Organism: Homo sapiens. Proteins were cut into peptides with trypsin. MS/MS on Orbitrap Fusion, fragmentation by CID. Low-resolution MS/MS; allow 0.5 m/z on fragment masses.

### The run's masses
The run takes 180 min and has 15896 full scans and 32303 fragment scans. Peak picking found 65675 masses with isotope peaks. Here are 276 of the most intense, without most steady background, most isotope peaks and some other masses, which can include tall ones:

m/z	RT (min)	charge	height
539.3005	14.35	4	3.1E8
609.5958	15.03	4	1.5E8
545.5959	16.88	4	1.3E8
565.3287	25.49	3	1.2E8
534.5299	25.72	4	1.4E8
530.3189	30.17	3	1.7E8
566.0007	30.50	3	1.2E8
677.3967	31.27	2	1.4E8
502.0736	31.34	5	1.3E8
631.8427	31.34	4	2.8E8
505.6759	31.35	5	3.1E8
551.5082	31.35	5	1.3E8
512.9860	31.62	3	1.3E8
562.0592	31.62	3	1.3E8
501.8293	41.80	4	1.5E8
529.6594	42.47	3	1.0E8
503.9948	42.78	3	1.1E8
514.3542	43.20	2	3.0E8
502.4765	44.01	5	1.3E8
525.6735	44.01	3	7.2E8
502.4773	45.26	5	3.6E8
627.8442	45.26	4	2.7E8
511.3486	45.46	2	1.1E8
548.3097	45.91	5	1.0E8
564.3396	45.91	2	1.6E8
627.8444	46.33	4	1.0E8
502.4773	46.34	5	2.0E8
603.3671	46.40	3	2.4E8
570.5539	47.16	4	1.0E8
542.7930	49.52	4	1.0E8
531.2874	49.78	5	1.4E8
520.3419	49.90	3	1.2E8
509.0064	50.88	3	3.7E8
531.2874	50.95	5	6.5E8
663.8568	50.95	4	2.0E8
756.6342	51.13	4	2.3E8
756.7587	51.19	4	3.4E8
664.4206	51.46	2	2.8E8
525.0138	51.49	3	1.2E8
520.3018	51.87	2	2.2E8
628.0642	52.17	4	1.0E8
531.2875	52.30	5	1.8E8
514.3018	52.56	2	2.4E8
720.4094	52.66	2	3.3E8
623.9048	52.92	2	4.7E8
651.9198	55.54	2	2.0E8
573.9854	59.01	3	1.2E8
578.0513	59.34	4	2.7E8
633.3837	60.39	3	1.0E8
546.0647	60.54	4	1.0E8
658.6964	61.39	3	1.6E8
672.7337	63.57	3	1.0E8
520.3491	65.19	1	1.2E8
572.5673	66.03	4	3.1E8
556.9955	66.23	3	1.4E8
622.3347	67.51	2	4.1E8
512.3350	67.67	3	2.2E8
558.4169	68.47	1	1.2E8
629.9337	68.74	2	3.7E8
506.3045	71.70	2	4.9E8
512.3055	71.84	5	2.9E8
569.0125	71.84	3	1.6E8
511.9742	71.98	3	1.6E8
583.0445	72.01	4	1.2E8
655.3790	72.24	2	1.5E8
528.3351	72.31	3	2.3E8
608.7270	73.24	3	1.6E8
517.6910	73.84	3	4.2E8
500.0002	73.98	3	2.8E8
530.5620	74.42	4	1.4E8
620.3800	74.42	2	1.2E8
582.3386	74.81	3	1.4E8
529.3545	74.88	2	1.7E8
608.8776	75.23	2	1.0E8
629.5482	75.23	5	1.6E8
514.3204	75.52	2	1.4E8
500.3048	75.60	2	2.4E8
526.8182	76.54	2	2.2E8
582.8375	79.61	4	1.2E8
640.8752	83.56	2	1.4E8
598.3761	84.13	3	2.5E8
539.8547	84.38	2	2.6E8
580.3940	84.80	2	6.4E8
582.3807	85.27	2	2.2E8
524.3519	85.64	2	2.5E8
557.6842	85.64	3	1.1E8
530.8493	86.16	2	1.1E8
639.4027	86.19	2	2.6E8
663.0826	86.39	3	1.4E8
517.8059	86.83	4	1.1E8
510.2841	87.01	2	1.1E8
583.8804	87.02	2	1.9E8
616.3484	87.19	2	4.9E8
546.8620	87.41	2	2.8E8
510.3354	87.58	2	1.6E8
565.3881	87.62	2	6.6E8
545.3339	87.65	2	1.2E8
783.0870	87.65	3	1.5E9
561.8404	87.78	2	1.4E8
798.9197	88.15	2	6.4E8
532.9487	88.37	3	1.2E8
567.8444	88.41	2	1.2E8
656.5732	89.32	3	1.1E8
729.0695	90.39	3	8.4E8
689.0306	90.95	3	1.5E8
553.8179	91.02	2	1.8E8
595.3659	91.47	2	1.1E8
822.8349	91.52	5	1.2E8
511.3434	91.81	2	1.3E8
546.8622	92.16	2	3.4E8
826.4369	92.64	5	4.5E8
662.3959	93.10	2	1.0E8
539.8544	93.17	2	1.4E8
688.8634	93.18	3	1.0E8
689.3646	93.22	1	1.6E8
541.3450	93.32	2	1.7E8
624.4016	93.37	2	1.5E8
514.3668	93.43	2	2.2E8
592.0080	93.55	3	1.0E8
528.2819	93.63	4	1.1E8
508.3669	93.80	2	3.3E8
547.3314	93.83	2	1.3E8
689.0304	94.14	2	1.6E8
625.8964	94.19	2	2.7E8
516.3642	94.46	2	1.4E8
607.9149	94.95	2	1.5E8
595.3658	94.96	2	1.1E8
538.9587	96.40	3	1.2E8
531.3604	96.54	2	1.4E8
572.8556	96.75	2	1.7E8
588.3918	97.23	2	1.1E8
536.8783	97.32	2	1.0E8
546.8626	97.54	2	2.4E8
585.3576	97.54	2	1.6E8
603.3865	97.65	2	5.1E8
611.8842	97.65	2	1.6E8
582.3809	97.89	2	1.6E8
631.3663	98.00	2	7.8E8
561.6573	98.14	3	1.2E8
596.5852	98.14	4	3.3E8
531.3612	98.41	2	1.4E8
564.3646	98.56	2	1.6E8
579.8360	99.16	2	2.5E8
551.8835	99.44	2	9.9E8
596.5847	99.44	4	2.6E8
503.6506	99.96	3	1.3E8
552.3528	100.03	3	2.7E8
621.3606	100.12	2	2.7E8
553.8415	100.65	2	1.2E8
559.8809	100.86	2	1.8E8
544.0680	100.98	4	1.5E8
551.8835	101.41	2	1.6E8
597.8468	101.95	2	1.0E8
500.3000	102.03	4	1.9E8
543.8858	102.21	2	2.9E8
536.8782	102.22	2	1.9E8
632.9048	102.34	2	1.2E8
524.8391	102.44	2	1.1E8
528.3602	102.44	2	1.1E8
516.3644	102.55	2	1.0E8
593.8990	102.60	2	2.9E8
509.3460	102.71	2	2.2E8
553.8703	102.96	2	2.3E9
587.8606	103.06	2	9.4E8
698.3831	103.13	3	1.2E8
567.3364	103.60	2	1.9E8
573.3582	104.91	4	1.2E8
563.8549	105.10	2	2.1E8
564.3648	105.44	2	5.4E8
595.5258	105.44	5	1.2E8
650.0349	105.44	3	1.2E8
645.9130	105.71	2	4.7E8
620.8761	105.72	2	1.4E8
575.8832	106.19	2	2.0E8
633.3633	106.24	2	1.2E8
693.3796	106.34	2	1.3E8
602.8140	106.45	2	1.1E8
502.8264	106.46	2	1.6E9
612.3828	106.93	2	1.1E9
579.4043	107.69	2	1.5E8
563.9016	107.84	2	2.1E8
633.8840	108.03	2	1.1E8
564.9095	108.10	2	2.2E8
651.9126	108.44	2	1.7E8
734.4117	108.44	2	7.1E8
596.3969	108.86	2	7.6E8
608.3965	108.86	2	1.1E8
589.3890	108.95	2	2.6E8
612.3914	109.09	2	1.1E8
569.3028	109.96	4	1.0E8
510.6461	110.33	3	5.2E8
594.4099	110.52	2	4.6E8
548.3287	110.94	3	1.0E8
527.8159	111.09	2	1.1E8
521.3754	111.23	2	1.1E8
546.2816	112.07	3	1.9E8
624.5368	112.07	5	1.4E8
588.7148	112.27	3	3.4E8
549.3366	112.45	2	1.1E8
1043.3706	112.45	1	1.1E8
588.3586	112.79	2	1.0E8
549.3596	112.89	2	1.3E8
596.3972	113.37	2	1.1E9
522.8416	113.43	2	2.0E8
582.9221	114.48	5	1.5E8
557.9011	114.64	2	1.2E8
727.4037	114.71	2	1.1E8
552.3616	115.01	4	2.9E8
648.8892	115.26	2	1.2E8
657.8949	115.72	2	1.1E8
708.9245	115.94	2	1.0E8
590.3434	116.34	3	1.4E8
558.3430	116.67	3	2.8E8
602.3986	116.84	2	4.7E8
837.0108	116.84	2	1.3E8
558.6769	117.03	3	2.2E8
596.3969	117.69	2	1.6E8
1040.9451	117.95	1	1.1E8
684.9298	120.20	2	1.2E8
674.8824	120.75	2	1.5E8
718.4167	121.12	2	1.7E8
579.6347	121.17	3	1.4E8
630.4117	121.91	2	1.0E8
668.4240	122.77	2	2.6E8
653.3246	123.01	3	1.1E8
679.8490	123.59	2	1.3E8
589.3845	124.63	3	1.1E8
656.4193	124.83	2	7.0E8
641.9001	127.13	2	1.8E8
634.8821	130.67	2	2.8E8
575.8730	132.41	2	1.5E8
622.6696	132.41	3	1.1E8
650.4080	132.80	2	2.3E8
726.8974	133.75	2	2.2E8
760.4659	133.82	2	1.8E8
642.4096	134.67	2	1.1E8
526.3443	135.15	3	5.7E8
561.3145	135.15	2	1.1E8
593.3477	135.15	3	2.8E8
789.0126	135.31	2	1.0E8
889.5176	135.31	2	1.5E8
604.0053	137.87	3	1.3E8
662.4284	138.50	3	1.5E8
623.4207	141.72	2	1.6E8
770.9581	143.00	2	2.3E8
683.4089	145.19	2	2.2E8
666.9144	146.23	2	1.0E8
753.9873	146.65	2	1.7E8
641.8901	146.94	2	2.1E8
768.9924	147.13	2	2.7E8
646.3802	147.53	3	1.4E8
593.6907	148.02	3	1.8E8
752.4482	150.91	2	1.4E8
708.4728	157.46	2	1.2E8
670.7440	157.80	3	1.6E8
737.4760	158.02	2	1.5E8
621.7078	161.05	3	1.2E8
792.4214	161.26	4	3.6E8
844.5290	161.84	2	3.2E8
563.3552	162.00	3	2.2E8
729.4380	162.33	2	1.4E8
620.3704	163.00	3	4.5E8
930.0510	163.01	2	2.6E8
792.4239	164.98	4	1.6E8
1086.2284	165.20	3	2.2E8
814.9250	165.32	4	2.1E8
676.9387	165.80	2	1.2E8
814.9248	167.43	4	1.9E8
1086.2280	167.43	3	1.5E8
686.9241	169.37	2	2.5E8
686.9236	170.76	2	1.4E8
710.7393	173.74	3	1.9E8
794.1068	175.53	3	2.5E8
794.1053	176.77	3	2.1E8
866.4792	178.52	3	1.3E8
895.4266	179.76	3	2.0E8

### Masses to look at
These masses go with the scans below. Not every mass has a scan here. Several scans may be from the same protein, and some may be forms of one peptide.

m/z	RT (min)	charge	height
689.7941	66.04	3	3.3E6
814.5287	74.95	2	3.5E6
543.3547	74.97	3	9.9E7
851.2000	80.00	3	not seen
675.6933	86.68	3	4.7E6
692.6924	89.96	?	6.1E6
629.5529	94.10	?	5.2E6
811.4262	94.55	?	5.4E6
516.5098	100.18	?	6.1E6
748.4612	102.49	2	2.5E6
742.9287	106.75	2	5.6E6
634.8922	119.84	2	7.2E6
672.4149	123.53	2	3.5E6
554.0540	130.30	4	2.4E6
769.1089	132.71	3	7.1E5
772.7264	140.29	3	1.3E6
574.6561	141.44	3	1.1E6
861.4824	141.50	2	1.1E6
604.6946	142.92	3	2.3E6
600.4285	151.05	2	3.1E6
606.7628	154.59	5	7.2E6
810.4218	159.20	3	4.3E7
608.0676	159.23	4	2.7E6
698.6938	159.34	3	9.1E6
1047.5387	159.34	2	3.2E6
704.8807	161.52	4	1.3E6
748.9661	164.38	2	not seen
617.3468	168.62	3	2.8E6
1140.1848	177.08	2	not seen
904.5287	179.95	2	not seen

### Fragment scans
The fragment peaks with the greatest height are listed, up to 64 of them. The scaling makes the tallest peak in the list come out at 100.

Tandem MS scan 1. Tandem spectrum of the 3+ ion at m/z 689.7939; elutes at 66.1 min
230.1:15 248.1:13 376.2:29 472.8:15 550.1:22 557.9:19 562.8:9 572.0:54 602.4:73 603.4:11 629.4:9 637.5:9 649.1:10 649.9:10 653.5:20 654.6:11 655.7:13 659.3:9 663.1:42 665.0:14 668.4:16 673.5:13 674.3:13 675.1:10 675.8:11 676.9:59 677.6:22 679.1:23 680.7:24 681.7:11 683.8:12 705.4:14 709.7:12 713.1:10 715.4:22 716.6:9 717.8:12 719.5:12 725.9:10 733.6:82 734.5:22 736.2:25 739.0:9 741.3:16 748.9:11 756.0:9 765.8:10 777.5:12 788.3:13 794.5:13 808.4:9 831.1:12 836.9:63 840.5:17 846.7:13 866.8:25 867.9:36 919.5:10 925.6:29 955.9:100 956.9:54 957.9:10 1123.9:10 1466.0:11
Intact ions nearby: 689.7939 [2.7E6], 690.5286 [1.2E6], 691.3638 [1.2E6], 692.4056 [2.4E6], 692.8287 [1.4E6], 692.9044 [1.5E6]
Interpretation: (+229.16)-K(+229.16)K(+229.16)PTPIIPEK(+229.16)
Estimated probability: 99%
From: Cordon-bleu protein-like 1 (COBLL1, Q53SF7)
Peak assignments: 733.6: b7++ | 602.4: y3 | 676.9: b6++ | 572.0: b4++ | 376.2: y1 | 925.6: y6 | 715.4: y4 | 741.3: y9++ | 472.8: b2++ | 846.7: b9++ | 683.8: parent-H2O+++ | 603.4: y3 isotope | 1466.0: b7 | 1123.9: y8 | 562.8: y8++ or b4-H2O++

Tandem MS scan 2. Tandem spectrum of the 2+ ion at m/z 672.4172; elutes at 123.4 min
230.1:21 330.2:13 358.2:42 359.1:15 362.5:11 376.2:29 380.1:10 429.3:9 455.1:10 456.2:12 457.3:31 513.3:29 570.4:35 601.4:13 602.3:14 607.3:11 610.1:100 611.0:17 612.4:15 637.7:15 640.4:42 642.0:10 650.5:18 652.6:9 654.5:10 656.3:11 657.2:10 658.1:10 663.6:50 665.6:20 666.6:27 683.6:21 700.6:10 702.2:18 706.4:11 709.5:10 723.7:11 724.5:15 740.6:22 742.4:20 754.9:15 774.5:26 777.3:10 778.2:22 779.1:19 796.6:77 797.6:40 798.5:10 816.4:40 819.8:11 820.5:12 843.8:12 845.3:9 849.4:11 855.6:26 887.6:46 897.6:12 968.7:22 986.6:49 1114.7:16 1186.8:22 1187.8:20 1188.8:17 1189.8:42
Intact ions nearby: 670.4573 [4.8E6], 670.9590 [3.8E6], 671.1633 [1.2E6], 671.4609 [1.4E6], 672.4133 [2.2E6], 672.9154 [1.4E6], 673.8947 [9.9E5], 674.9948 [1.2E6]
Interpretation: (+229.16)-QVLTALLNSR
Estimated probability: 99%
From: Histone-lysine N-methyltransferase 2A (KMT2A, Q03164)
Peak assignments: 663.6: parent-H2O++ | 986.6: y9 | 887.6: y8 | 358.2: b1 | 570.4: b3 | 457.3: b2 | 376.2: y3 | 774.5: y7 | 855.6: b6 | 968.7: b7 | 742.4: b5 | 359.1: b1 isotope | 724.5: b5-H2O | 602.3: y5 | 330.2: a1 | 654.5: b4-NH3 | 429.3: a2

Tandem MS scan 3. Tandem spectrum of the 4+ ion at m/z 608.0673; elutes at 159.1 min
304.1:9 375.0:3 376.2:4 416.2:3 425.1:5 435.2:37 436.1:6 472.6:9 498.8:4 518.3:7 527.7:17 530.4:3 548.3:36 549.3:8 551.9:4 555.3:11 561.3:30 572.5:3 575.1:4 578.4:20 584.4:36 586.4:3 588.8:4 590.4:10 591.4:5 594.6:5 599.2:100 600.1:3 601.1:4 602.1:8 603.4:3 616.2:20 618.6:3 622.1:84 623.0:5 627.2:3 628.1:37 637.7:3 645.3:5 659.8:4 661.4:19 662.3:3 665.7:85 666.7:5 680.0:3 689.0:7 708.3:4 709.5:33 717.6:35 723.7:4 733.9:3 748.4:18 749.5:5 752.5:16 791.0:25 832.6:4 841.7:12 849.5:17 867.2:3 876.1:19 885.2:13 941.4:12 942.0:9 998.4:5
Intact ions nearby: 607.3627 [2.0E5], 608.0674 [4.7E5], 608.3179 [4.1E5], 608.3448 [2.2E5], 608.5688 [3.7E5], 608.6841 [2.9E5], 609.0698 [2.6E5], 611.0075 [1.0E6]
Interpretation: (+229.16)-LVFHSFGGGTGSGFTSLLMER
Estimated probability: 99%
From: Tubulin alpha-1A chain (TUBA1A, Q71U36) (or a close relative)
Peak assignments: 599.2: y11++ | 435.2: y3 | 548.3: y4 | 717.6: b13++ | 561.3: a3 | 791.0: b14++ | 661.4: y5 | 876.1: b16-H2O++ | 748.4: y6 | 849.5: y7 | 885.2: b16++ | 941.4: b17++ | 841.7: b15++ | 590.4: y11-H2O++ | 304.1: y2 | 549.3: y4 isotope | 689.0: b12++ | 436.1: y3 isotope | 749.5: y6 isotope | 645.3: b11++ | 498.8: y8++ | 662.3: y5 isotope

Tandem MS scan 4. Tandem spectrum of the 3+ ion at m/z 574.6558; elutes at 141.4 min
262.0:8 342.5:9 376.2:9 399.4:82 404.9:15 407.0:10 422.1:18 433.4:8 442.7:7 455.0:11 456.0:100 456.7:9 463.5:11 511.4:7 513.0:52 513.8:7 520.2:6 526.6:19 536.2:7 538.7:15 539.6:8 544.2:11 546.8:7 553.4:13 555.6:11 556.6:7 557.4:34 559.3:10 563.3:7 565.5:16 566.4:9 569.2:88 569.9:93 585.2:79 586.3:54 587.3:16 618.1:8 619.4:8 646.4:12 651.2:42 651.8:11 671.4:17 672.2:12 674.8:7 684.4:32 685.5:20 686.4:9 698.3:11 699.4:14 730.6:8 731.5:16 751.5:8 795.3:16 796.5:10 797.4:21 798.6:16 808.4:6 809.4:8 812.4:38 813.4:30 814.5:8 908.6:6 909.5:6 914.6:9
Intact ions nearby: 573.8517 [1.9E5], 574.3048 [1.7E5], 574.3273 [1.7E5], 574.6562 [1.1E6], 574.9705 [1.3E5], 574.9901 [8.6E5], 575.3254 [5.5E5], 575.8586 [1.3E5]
Interpretation: (+229.16)-QAAAIILNIYC(+57.02)SR
Estimated probability: 99%
From: Stalled ribosome sensor GCN1 (GCN1, Q92616)
Peak assignments: 456.0: b7++ | 399.4: b6++ | 585.2: y4 | 513.0: b8++ | 651.2: b10++ | 812.4: y6 | 684.4: b5 | 797.4: b6 | 422.1: y3 | 795.3: y6-NH3 | 698.3: y5 | 463.5: y7++ | 407.0: y6++ | 796.5: y6-NH3 isotope | 262.0: y2

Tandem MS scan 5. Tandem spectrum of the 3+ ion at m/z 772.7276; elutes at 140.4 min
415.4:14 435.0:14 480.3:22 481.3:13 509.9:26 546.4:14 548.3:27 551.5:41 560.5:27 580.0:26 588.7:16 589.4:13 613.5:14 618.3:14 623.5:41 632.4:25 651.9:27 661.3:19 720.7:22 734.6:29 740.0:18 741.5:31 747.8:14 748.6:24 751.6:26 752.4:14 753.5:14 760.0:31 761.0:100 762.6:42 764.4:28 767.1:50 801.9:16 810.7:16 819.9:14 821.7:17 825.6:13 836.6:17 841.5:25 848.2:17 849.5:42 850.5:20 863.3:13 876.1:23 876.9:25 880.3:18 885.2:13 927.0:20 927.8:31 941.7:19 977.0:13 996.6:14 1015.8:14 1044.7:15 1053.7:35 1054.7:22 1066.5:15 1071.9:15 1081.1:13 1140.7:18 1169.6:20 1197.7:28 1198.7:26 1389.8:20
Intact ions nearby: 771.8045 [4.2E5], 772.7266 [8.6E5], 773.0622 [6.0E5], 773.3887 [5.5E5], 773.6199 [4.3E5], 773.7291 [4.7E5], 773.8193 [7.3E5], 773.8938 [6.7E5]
Relative to scan 3, the neutral mass is about 113.08 Da lighter. Recurring here: scan 3's y4, y6 and y7. Shifted by that mass, divided by the ion's charge: scan 3's b12++ to 632.4 (b11++ here), b14++ to 734.6 (b13++ here), b17++ to 885.2 (b16++ here).
Interpretation: (+229.16)-VFHSFGGGTGSGFTSLLMER
Estimated probability: 99%
From: Tubulin alpha-1A chain (TUBA1A, Q71U36) (or a close relative)
Peak assignments: 767.1: parent-H2O+++ | 849.5: y7 | 623.5: b11-H2O++ | 1053.7: y9 | 734.6: b13++ | 1197.7: y11 | 548.3: y4 | 560.5: b9++ | 509.9: b8++ | 1198.7: y11 isotope | 580.0: b10-H2O++ | 632.4: b11++ | 748.6: y6 | 876.1: b16-H2O++ | 1054.7: y9 isotope | 850.5: y7 isotope | 941.7: b17++ | 1140.7: y10 | 1071.9: b19++ | 613.5: b3 | 996.6: y8 | 885.2: b16++

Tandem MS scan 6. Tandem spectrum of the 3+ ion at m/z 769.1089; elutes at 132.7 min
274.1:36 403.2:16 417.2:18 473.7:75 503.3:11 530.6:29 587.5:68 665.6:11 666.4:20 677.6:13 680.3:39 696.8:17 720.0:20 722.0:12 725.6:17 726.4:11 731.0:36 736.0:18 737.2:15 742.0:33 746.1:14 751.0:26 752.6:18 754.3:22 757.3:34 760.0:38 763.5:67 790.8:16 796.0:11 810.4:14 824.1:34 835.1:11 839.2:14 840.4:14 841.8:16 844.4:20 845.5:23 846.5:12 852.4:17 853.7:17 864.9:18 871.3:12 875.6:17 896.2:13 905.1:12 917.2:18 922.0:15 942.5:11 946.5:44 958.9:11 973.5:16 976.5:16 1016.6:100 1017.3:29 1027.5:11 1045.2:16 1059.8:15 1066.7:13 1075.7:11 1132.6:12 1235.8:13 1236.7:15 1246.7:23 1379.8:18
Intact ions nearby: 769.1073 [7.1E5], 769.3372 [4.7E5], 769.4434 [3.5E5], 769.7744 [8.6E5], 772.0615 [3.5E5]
Interpretation: (+229.16)-K(+229.16)FVLINWTGEGVNDVR
Estimated probability: 99%
From: Drebrin-like protein (DBNL, Q9UJU6)
Peak assignments: 1016.6: b14++ | 473.7: y9++ | 587.5: b1 or b6++ | 763.5: parent-H2O+++ | 946.5: y9 | 680.3: y12++ | 760.0: b9++ | 274.1: y2 | 731.0: b8++ | 824.1: b10++ | 530.6: b5++ | 845.5: y8 | 1246.7: y11 | 852.4: b11++ | 1059.8: b5 | 722.0: b8-H2O++ | 1132.6: y10 | 846.5: y8 isotope | 503.3: y4

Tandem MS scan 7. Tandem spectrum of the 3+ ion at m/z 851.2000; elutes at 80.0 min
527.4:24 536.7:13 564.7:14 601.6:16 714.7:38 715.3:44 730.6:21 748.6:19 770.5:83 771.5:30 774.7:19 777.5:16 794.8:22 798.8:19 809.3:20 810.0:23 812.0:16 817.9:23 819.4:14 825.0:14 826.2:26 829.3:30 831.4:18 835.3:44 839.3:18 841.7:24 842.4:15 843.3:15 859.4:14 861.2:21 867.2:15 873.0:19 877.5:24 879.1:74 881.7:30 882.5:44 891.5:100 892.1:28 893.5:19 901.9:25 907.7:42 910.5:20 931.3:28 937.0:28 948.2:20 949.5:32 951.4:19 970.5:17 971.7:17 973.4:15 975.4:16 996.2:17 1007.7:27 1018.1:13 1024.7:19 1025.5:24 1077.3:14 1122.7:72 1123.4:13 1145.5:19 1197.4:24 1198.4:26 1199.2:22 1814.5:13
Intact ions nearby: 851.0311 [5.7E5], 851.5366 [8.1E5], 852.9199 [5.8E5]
Interpretation: VAHPIRPK(+229.16)PPSATSIPAILK(+229.16)
Estimated probability: 50%
From: Pre-mRNA-processing factor 19 (PRPF19, Q9UMS4), if the peptide is right
Peak assignments: 891.5: b15++ or y13++ | 770.5: y5 | 1122.7: y17++ | 835.3: b14++ | 826.2: b14-H2O++ | 794.8: y18+++ | 970.5: y7 | 1018.1: y15++

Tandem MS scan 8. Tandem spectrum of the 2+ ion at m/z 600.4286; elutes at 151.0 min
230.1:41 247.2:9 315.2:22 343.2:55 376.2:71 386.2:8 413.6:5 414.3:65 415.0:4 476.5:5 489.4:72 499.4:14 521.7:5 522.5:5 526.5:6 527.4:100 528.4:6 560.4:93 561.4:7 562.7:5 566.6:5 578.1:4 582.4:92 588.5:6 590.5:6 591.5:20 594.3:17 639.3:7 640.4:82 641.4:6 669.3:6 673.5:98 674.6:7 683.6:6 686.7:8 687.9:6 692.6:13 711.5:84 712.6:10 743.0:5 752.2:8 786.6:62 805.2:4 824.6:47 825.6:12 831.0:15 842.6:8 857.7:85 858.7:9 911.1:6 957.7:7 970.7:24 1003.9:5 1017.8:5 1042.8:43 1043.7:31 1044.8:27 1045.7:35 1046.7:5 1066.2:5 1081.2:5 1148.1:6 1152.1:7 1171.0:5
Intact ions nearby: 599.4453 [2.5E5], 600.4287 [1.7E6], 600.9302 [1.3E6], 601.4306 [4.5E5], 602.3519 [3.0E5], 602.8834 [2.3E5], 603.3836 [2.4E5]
Interpretation: (+229.16)-LALLALK(+229.16)
Estimated probability: 99%
From: Superkiller complex protein 3 (SKIC3, Q6PGP7)
Peak assignments: 527.4: b3 | 673.5: y4 | 560.4: y3 | 857.7: y6 | 711.5: b5 | 640.4: b4 | 489.4: y2 | 376.2: y1 | 414.3: b2 | 786.6: y5 | 343.2: b1 | 824.6: b6 | 315.2: a1 | 591.5: parent-H2O++ | 499.4: a3 | 825.6: b6 isotope | 712.6: b5 isotope | 858.7: y6 isotope | 386.2: a2 | 674.6: y4 isotope | 561.4: y3 isotope | 528.4: b3 isotope | 641.4: b4 isotope | 683.6: a5

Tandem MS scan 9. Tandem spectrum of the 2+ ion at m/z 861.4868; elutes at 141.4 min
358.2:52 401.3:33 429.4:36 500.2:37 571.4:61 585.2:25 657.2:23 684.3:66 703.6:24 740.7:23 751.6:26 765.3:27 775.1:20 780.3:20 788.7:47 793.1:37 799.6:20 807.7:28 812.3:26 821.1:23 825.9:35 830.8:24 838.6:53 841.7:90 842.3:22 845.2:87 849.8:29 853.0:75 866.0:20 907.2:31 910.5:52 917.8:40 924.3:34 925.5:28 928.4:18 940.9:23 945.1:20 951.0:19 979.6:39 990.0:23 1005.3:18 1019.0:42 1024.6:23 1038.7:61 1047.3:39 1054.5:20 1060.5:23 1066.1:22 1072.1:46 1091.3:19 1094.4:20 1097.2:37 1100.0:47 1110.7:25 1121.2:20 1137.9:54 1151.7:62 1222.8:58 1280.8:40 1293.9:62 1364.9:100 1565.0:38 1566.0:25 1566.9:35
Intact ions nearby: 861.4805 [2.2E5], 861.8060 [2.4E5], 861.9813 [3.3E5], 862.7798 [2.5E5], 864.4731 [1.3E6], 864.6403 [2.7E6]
Same neutral mass as scan 4, at another charge and at about the same time. Recurring here: that scan's b5, y4 and y6.
Interpretation: (+229.16)-QAAAIILNIYC(+57.02)SR
Estimated probability: 90%
From: Stalled ribosome sensor GCN1 (GCN1, Q92616)
Peak assignments: 1364.9: y12 | 853.0: parent-H2O++ | 684.3: b5 | 1151.7: y9 | 1293.9: y11 | 571.4: b4 | 1038.7: y8 | 1222.8: y10 | 1137.9: b9 | 358.2: b1 | 500.2: b3 | 429.4: b2 | 401.3: a2 | 812.3: y6 | 585.2: y4 | 1024.6: b8

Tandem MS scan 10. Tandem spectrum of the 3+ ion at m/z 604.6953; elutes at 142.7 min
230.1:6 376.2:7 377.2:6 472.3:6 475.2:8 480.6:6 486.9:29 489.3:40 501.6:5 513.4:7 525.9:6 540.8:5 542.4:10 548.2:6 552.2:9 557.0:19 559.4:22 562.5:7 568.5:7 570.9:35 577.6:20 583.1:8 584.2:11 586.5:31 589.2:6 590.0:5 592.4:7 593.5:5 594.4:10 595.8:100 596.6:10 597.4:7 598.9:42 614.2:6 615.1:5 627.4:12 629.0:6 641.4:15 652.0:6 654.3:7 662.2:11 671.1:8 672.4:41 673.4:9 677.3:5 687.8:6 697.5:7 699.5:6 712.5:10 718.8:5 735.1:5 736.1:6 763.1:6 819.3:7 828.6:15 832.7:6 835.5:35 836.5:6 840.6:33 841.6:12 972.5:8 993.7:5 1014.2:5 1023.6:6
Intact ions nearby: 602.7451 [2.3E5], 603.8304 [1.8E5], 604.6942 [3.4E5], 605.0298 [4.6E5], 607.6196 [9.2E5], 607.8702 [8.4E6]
Interpretation: (+229.16)-IAVAGAQHYLSAILR
Estimated probability: 99%
From: Phosphofurin acidic cluster sorting protein 2 (PACS2, Q86VP3)
Peak assignments: 598.9: parent-H2O+++ | 672.4: y6 | 489.3: b8++ | 835.5: y7 | 570.9: b9++ | 840.6: b7 | 586.5: y10++ | 486.9: y8++ | 559.4: y5 | 641.4: b5 | 841.6: b7 isotope | 627.4: b10++ | 712.5: b6 | 673.4: y6 isotope | 972.5: y8 | 671.1: b11++ | 513.4: b3 | 836.5: y7 isotope | 472.3: y4 | 763.1: b13++

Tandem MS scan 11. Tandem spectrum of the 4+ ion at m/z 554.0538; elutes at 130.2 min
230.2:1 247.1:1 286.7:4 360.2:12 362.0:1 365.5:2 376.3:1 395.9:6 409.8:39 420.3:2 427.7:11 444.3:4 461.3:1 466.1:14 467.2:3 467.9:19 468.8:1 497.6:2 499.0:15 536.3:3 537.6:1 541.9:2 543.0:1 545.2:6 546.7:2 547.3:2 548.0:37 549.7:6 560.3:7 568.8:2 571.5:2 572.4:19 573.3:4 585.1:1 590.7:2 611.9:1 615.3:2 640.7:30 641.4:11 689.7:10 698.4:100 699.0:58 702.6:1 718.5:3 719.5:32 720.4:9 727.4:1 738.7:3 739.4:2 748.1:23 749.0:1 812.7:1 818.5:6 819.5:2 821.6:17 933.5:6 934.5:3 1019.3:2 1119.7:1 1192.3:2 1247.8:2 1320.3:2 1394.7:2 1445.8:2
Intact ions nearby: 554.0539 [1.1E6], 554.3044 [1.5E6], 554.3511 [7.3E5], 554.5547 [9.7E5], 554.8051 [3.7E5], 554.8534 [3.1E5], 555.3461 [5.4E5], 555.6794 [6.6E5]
Interpretation: (+229.16)-TIQFVDWC(+57.02)PTGFK(+229.16)VG
Estimated probability: 99%
From: Tubulin alpha-1A chain (TUBA1A, Q71U36) (or a close relative)
Peak assignments: 698.4: y10++ | 409.8: b5++ | 548.0: y8++ | 719.5: b4 | 640.7: y9++ or b8++ | 748.1: y11++ | 572.4: b3 | 467.9: y7++ | 821.6: y12++ | 360.2: b4++ | 689.7: y10-H2O++ or y10-NH3++ | 720.4: b4 isotope | 560.3: b7++ | 818.5: b5 | 549.7: parent-H2O++++ | 933.5: b6 | 573.3: b3 isotope | 444.3: b2 | 286.7: b3++ | 718.5: y5-H2O

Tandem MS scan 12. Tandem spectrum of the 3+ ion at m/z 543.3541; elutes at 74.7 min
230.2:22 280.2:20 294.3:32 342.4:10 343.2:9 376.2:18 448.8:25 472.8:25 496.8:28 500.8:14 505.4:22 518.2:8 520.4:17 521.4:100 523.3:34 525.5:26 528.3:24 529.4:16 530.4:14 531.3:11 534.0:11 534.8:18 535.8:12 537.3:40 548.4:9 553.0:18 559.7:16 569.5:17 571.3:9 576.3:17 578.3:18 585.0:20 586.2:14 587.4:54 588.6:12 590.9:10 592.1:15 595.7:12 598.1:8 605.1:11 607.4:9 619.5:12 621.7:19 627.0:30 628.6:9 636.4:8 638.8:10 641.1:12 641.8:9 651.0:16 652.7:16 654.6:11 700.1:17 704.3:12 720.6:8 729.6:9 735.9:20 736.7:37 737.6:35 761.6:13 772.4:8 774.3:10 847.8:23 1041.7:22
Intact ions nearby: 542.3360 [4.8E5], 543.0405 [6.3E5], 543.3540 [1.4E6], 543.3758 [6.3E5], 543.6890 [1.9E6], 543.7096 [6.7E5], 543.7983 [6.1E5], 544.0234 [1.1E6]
Interpretation: (+229.16)-K(+229.16)PPPNLFK(+229.16)
Estimated probability: 95%
From: Calpain-2 catalytic subunit (CAPN2, P17655)
Peak assignments: 521.4: y7++ | 587.4: b1 | 537.3: parent-H2O+++ | 523.3: y2 | 294.3: b1++ | 627.0: b7++ | 496.8: b5++ | 472.8: y6++ | 376.2: y1 | 636.4: y3

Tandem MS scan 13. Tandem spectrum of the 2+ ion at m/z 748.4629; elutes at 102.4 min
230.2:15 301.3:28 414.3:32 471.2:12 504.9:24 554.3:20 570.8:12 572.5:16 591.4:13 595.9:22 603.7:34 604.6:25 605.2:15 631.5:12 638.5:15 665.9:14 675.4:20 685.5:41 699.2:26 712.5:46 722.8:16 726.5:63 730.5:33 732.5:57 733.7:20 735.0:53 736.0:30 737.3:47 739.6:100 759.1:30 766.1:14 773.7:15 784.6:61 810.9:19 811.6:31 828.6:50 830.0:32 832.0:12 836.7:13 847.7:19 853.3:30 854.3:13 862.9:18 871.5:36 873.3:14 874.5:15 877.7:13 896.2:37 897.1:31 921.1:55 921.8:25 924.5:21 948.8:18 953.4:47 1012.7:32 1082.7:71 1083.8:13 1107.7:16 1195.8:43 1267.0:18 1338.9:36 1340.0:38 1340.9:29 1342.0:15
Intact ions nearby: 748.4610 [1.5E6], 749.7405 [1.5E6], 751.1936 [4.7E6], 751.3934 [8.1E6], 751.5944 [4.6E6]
Interpretation: (+229.16)-ALGTLVSHVTLR
Estimated probability: 99%
From: Stalled ribosome sensor GCN1 (GCN1, Q92616)
Peak assignments: 739.6: parent-H2O++ | 1082.7: y10 | 784.6: b6 | 712.5: y6 | 1195.8: y11 | 685.5: b5 | 414.3: b2 | 811.6: y7 | 301.3: b1 | 924.5: y8 | 554.3: b4-H2O or b9++ | 1107.7: b9 | 572.5: b4 | 605.2: b10++ | 1083.8: y10 isotope

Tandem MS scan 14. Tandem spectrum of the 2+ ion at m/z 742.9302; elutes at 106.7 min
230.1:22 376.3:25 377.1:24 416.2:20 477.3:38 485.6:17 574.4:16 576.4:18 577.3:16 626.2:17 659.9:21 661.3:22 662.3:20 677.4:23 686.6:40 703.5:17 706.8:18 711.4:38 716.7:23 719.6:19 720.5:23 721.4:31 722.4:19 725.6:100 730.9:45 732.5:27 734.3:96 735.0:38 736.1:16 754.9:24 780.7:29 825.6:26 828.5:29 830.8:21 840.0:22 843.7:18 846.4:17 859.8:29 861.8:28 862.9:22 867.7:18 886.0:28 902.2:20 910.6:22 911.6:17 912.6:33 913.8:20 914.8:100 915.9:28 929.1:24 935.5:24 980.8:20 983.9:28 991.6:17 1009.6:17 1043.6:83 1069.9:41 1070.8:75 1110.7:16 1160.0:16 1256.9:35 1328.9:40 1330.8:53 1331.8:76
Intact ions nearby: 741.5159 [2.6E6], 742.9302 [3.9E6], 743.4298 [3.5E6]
Interpretation: (+229.16)-WSASFTVTK(+229.16)
Estimated probability: 90%
From: Cochlin (COCH, O43405)
Peak assignments: 734.3: parent-H2O++ | 1069.9: y8 | 477.3: y2 | 376.3: y1 | 677.4: y4 | 661.3: b4 | 416.2: b1 | 576.4: y3 | 574.4: b3

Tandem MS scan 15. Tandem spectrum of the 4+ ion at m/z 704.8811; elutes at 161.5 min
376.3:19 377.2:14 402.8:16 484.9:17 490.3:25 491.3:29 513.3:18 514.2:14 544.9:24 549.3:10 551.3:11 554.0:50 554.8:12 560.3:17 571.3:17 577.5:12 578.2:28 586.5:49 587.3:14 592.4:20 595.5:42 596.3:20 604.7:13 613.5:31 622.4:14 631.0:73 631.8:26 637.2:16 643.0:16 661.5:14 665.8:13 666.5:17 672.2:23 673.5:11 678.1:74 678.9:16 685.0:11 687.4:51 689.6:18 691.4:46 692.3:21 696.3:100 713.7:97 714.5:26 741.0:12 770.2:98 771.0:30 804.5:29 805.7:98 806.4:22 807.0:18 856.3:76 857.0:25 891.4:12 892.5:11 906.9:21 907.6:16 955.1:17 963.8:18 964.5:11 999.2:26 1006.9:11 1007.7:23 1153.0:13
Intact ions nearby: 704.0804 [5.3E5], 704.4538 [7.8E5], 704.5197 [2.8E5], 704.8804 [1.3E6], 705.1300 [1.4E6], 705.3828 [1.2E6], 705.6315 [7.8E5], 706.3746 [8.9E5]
Interpretation: (+229.16)-AVC(+57.02)MLSNTTAIAEAWARLDHK(+229.16)
Estimated probability: 99%
From: Tubulin alpha-1A chain (TUBA1A, Q71U36) (or a close relative)
Peak assignments: 696.3: b11++ | 805.7: y12++ | 770.2: y11++ | 713.7: y10++ | 856.3: y13++ | 678.1: y9++ | 631.0: b10-H2O++ | 687.4: b11-H2O++ | 554.0: b8++ | 691.4: b4 | 613.5: y8++ | 804.5: b5 | 906.9: y14++ | 692.3: b4 isotope | 376.3: y1 | 513.3: y2 | 963.8: y15++ | 560.3: b3 | 571.3: y13+++ | 891.4: b6

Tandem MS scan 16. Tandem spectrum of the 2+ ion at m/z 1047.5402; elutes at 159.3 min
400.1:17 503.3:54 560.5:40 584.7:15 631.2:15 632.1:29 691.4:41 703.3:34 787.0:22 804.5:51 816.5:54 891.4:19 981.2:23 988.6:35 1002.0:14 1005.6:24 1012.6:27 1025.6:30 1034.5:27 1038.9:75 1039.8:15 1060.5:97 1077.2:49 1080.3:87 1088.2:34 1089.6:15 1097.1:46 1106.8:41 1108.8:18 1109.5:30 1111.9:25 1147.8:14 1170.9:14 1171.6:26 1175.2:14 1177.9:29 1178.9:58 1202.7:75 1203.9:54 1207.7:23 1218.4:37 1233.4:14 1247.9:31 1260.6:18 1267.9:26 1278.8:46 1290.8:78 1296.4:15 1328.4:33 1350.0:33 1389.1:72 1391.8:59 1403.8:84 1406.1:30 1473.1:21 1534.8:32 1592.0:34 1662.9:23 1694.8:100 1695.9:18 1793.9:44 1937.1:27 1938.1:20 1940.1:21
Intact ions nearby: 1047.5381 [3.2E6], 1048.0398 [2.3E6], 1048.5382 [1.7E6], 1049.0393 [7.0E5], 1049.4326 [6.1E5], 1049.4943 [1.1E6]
Compared with scan 15, this peptide measures about 722.43 Da lighter. Recurring here: scan 15's b3, b4, b5 and b6.
Interpretation: (+229.16)-AVC(+57.02)MLSNTTAIAEAWAR
Estimated probability: 99%
From: Tubulin alpha-1A chain (TUBA1A, Q71U36) (or a close relative)
Peak assignments: 1694.8: y15 | 1403.8: y13 | 1290.8: y12 | 1038.9: parent-H2O++ | 1391.8: b11 | 503.3: y4 | 816.5: y7 | 804.5: b5 | 1278.8: b10 | 1793.9: y16 | 691.4: b4 | 560.5: b3 | 988.6: y9 | 1592.0: b13 | 703.3: y6 | 1534.8: y14 | 1005.6: b7 | 1207.7: b9 | 1662.9: b14 | 891.4: b6 | 1695.9: y15 isotope | 1260.6: b10-H2O | 1089.6: y10 or b8-NH3

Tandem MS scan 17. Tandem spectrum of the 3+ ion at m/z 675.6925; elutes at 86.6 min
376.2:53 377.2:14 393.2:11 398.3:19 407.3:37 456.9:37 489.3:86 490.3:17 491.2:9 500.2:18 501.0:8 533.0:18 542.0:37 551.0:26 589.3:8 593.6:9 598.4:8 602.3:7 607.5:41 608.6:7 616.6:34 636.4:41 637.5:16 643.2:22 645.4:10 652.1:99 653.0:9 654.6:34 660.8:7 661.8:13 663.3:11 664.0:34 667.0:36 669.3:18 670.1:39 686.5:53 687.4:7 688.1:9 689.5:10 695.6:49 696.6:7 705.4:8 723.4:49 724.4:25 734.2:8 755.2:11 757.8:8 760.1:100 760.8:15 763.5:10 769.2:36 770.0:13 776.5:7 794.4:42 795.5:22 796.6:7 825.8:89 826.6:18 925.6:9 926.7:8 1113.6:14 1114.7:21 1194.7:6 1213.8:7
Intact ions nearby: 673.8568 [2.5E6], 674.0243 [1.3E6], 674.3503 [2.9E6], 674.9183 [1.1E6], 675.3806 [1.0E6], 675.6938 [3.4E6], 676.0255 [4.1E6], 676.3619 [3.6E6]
Interpretation: (+229.16)-GAC(+57.02)ASHVSTMASFLK(+229.16)
Estimated probability: 99%
From: Drebrin-like protein (DBNL, Q9UJU6)
Peak assignments: 652.1: b11++ | 825.8: b14++ | 489.3: y2 | 686.5: b12-H2O++ | 376.2: y1 | 695.6: b12++ | 723.4: y4 | 794.4: y5 | 636.4: y3 | 407.3: b6++ | 456.9: b7++ | 769.2: b13++ | 616.6: b10++ | 551.0: b9++ | 724.4: y4 isotope | 795.5: y5 isotope | 500.2: b8++ or b3-H2O | 490.3: y2 isotope | 637.5: y3 isotope | 377.2: y1 isotope | 1113.6: y8 | 925.6: y6 | 705.4: y4-H2O | 589.3: b4 | 776.5: y5-H2O

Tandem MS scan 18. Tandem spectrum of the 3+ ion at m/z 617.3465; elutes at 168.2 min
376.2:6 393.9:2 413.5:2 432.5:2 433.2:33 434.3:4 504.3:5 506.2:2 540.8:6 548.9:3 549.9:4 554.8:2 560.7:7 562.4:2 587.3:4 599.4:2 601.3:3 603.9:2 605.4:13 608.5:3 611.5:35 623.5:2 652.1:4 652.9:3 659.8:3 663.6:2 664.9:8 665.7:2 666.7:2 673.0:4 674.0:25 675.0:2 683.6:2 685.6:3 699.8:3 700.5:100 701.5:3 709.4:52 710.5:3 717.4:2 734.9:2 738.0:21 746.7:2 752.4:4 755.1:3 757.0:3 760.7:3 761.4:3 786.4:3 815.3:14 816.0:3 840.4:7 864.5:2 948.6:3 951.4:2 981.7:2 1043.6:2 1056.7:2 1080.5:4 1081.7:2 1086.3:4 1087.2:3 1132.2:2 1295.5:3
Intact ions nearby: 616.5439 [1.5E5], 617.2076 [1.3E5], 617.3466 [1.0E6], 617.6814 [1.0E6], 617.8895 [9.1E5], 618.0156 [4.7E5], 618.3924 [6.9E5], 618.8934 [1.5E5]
Interpretation: (+229.16)-VPGAYFFSFTAGK(+229.16)
Estimated probability: 99%
From: Complement C1q tumor necrosis factor-related protein 4 (C1QTNF4, Q9BXJ3)
Peak assignments: 700.5: b11-H2O++ | 709.4: b11++ | 611.5: parent-H2O+++ | 433.2: y2 | 674.0: b10++ | 738.0: b12++ | 605.4: y4 | 376.2: y1 | 504.3: y3 | 752.4: y5 | 1080.5: b8-H2O | 434.3: y2 isotope | 549.9: b8++ | 761.4: y12++ | 864.5: b6 | 717.4: b5 | 1081.7: b8-H2O isotope

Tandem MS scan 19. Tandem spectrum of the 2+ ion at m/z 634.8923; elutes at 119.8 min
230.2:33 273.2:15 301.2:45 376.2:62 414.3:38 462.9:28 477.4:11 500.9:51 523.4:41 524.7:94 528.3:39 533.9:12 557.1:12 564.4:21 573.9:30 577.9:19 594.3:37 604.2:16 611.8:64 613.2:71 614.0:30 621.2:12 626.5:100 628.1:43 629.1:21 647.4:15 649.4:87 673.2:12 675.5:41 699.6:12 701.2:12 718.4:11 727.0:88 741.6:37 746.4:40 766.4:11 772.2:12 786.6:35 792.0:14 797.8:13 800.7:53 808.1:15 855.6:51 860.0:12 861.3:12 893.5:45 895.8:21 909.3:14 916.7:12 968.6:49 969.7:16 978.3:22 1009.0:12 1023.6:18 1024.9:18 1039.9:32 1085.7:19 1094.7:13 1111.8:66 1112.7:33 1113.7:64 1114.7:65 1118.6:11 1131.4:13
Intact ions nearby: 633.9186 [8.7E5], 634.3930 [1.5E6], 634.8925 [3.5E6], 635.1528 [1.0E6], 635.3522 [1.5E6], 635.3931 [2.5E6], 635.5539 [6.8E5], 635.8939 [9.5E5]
Interpretation: (+229.16)-ALNFAFK(+229.16)
Estimated probability: 99%
From: ADP/ATP translocase 2 (SLC25A5, P05141) (or a close relative)
Peak assignments: 376.2: y1 | 855.6: y5 | 968.6: y6 | 301.2: b1 | 893.5: b6 | 675.5: b4 | 523.4: y2 | 746.4: b5 | 528.3: b3 | 414.3: b2 | 741.6: y4 | 594.3: y3 | 969.7: y6 isotope | 647.4: a4 | 273.2: a1

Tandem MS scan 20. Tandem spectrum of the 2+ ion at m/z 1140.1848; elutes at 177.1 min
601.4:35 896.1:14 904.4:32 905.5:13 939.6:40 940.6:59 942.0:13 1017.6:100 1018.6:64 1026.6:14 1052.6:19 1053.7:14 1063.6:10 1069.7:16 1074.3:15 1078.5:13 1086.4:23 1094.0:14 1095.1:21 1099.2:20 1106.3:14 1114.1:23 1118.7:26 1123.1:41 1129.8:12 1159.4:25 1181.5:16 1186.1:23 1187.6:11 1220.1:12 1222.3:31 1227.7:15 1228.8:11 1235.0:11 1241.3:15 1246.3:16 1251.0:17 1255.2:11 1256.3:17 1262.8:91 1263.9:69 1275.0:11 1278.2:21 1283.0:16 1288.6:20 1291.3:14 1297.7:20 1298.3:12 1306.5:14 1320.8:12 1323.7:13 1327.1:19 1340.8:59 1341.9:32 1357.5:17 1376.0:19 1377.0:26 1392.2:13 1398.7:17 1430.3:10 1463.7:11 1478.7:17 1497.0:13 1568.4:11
Interpretation: (+229.16)-SLC(+57.02)NTVIPIIPLQPQK(+229.16)
Estimated probability: 90%
From: E3 ubiquitin-protein ligase UBR1 (UBR1, Q8IWV7)
Peak assignments: 1017.6: b7 | 1262.8: y9 | 1263.9: y9 isotope | 1018.6: b7 isotope | 1340.8: b10 | 939.6: y6 | 601.4: y3 | 904.4: b6 | 1341.9: b10 isotope | 1052.6: y7 | 1376.0: y10 | 1227.7: b9 | 1053.7: y7 isotope | 905.5: b6 isotope | 1323.7: b10-NH3 | 1228.8: b9 isotope

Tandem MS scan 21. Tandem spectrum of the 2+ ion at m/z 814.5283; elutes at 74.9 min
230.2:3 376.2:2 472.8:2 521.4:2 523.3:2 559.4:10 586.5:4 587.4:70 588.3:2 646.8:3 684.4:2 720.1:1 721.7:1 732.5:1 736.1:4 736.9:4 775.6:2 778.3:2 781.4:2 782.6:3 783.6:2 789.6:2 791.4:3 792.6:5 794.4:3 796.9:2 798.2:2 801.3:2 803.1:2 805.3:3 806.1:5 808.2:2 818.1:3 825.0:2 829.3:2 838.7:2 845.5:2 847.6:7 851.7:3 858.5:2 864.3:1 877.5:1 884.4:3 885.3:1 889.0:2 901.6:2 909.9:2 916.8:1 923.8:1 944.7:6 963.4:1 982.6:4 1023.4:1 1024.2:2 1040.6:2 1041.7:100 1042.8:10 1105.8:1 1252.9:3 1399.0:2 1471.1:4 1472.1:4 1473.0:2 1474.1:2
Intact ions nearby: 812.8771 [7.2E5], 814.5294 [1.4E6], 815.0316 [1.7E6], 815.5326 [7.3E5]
Same neutral mass as scan 12, in a different charge state and at about the same time. The peaks in common include that scan's b1, y1, y2 and y7++.
Interpretation: (+229.16)-K(+229.16)PPPNLFK(+229.16)
Estimated probability: 98%
From: Calpain-2 catalytic subunit (CAPN2, P17655)
Peak assignments: 1041.7: y7 | 587.4: b1 | 1042.8: y7 isotope | 559.4: a1 | 847.6: y5 | 944.7: y6 | 1252.9: b7 | 521.4: y7++ | 684.4: b2 | 588.3: b1 isotope | 376.2: y1 | 523.3: y2

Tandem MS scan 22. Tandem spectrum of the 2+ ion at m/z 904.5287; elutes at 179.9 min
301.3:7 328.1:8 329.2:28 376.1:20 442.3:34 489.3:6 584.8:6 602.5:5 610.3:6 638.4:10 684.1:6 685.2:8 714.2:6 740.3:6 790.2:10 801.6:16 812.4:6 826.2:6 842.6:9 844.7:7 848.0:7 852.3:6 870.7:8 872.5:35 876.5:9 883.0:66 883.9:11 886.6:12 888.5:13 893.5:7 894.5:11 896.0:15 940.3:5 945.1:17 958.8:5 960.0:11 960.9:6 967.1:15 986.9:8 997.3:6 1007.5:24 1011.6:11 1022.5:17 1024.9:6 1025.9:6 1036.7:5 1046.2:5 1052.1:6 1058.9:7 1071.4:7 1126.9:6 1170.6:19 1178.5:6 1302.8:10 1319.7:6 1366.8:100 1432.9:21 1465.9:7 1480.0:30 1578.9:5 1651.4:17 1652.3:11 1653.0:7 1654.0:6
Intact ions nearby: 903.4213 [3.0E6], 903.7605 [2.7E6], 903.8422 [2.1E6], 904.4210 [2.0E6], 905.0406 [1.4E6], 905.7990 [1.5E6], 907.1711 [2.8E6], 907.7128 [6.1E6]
Interpretation: (+229.16)-VLPVYMNC(+57.02)LLK(+229.16)
Estimated probability: 99%
From: Protein transport protein Sec24D (SEC24D, O94855)
Peak assignments: 1366.8: y9 | 442.3: b2 | 1480.0: y10 | 329.2: b1 | 1007.5: y6 | 1432.9: b10 | 376.1: y1 | 1170.6: y7 | 801.6: b5 | 1302.8: b9-NH3 | 638.4: b4 | 876.5: y5 | 301.3: a1 | 684.1: y9++ | 489.3: y2 | 610.3: a4 | 1319.7: b9 | 602.5: y3

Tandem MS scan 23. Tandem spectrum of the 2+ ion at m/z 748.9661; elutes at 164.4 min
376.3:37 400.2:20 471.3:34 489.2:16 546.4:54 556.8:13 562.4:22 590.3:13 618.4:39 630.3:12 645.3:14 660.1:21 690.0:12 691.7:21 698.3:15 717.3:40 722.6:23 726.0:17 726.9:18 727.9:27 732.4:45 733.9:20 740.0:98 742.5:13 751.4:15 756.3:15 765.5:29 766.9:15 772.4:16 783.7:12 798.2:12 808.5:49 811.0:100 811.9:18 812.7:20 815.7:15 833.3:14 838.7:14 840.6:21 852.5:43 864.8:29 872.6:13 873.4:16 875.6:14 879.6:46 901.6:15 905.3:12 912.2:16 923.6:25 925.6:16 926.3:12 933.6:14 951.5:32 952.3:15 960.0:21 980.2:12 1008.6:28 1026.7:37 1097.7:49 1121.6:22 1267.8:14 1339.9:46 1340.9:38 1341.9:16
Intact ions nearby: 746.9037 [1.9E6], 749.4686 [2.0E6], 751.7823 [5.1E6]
Interpretation: (+229.16)-GLAFFSVGLK(+229.16)
Estimated probability: 99%
From: Serum paraoxonase/arylesterase 2 (PON2, Q15165)
Peak assignments: 740.0: parent-H2O++ | 546.4: y3 | 1097.7: y8 | 879.6: y6 | 732.4: y5 | 852.5: b6 | 618.4: b4 | 376.3: y1 | 1026.7: y7 | 471.3: b3 | 951.5: b7 | 765.5: b5 | 1008.6: b8 | 1121.6: b9 | 400.2: b2 | 489.2: y2 | 952.3: b7 isotope | 933.6: b7-H2O | 590.3: a4

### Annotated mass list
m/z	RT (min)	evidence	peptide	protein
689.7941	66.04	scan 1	(+229.16)-K(+229.16)K(+229.16)PTPIIPEK(+229.16)	COBLL1
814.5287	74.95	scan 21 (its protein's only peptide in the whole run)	(+229.16)-K(+229.16)PPPNLFK(+229.16)	CAPN2 (rests on one peptide)
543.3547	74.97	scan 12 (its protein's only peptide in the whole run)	(+229.16)-K(+229.16)PPPNLFK(+229.16)	CAPN2 (rests on one peptide)
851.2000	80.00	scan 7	VAHPIRPK(+229.16)PPSATSIPAILK(+229.16) (uncertain)	PRPF19, if the peptide is right
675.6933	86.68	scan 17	(+229.16)-GAC(+57.02)ASHVSTMASFLK(+229.16)	DBNL
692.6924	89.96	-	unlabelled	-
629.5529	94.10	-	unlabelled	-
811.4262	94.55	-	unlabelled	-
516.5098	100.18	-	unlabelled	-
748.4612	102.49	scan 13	(+229.16)-ALGTLVSHVTLR	GCN1
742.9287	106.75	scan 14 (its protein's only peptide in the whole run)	(+229.16)-WSASFTVTK(+229.16)	COCH (rests on one peptide)
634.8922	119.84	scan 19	(+229.16)-ALNFAFK(+229.16)	SLC25A5 (or a close relative)
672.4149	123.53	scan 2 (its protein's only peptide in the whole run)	(+229.16)-QVLTALLNSR	KMT2A (rests on one peptide)
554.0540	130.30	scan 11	(+229.16)-TIQFVDWC(+57.02)PTGFK(+229.16)VG	TUBA1A (or a close relative)
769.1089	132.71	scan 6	(+229.16)-K(+229.16)FVLINWTGEGVNDVR	DBNL
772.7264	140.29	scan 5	(+229.16)-VFHSFGGGTGSGFTSLLMER	TUBA1A (or a close relative)
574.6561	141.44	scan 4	(+229.16)-QAAAIILNIYC(+57.02)SR	GCN1
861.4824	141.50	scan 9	(+229.16)-QAAAIILNIYC(+57.02)SR	GCN1
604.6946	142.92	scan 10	(+229.16)-IAVAGAQHYLSAILR	PACS2
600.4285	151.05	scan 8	(+229.16)-LALLALK(+229.16)	SKIC3
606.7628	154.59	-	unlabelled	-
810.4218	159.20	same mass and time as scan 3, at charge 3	(+229.16)-LVFHSFGGGTGSGFTSLLMER	TUBA1A (or a close relative)
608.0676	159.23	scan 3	(+229.16)-LVFHSFGGGTGSGFTSLLMER	TUBA1A (or a close relative)
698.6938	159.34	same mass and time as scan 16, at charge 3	(+229.16)-AVC(+57.02)MLSNTTAIAEAWAR	TUBA1A (or a close relative)
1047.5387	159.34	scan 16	(+229.16)-AVC(+57.02)MLSNTTAIAEAWAR	TUBA1A (or a close relative)
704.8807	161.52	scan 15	(+229.16)-AVC(+57.02)MLSNTTAIAEAWARLDHK(+229.16)	TUBA1A (or a close relative)
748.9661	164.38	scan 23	(+229.16)-GLAFFSVGLK(+229.16)	PON2
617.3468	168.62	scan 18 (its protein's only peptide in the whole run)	(+229.16)-VPGAYFFSFTAGK(+229.16)	C1QTNF4 (rests on one peptide)
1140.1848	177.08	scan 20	(+229.16)-SLC(+57.02)NTVIPIIPLQPQK(+229.16)	UBR1
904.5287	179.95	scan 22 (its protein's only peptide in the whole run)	(+229.16)-VLPVYMNC(+57.02)LLK(+229.16)	SEC24D (rests on one peptide)

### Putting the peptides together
- Scans 3, 5, 11, 15 and 16: 5 peptides of Tubulin alpha-1A chain (TUBA1A, Q71U36). These scans cover residues 136-156, 340-354 and 374-394 of its 451 residues. Each could also come from a close relative.
- Scans 4, 9 and 13: 2 peptides of Stalled ribosome sensor GCN1 (GCN1, Q92616). These scans cover residues 915-926 and 2169-2181 of its 2671 residues.
- Scans 6 and 17: 2 peptides of Drebrin-like protein (DBNL, Q9UJU6). These scans cover residues 78-93 and 95-109 of its 430 residues.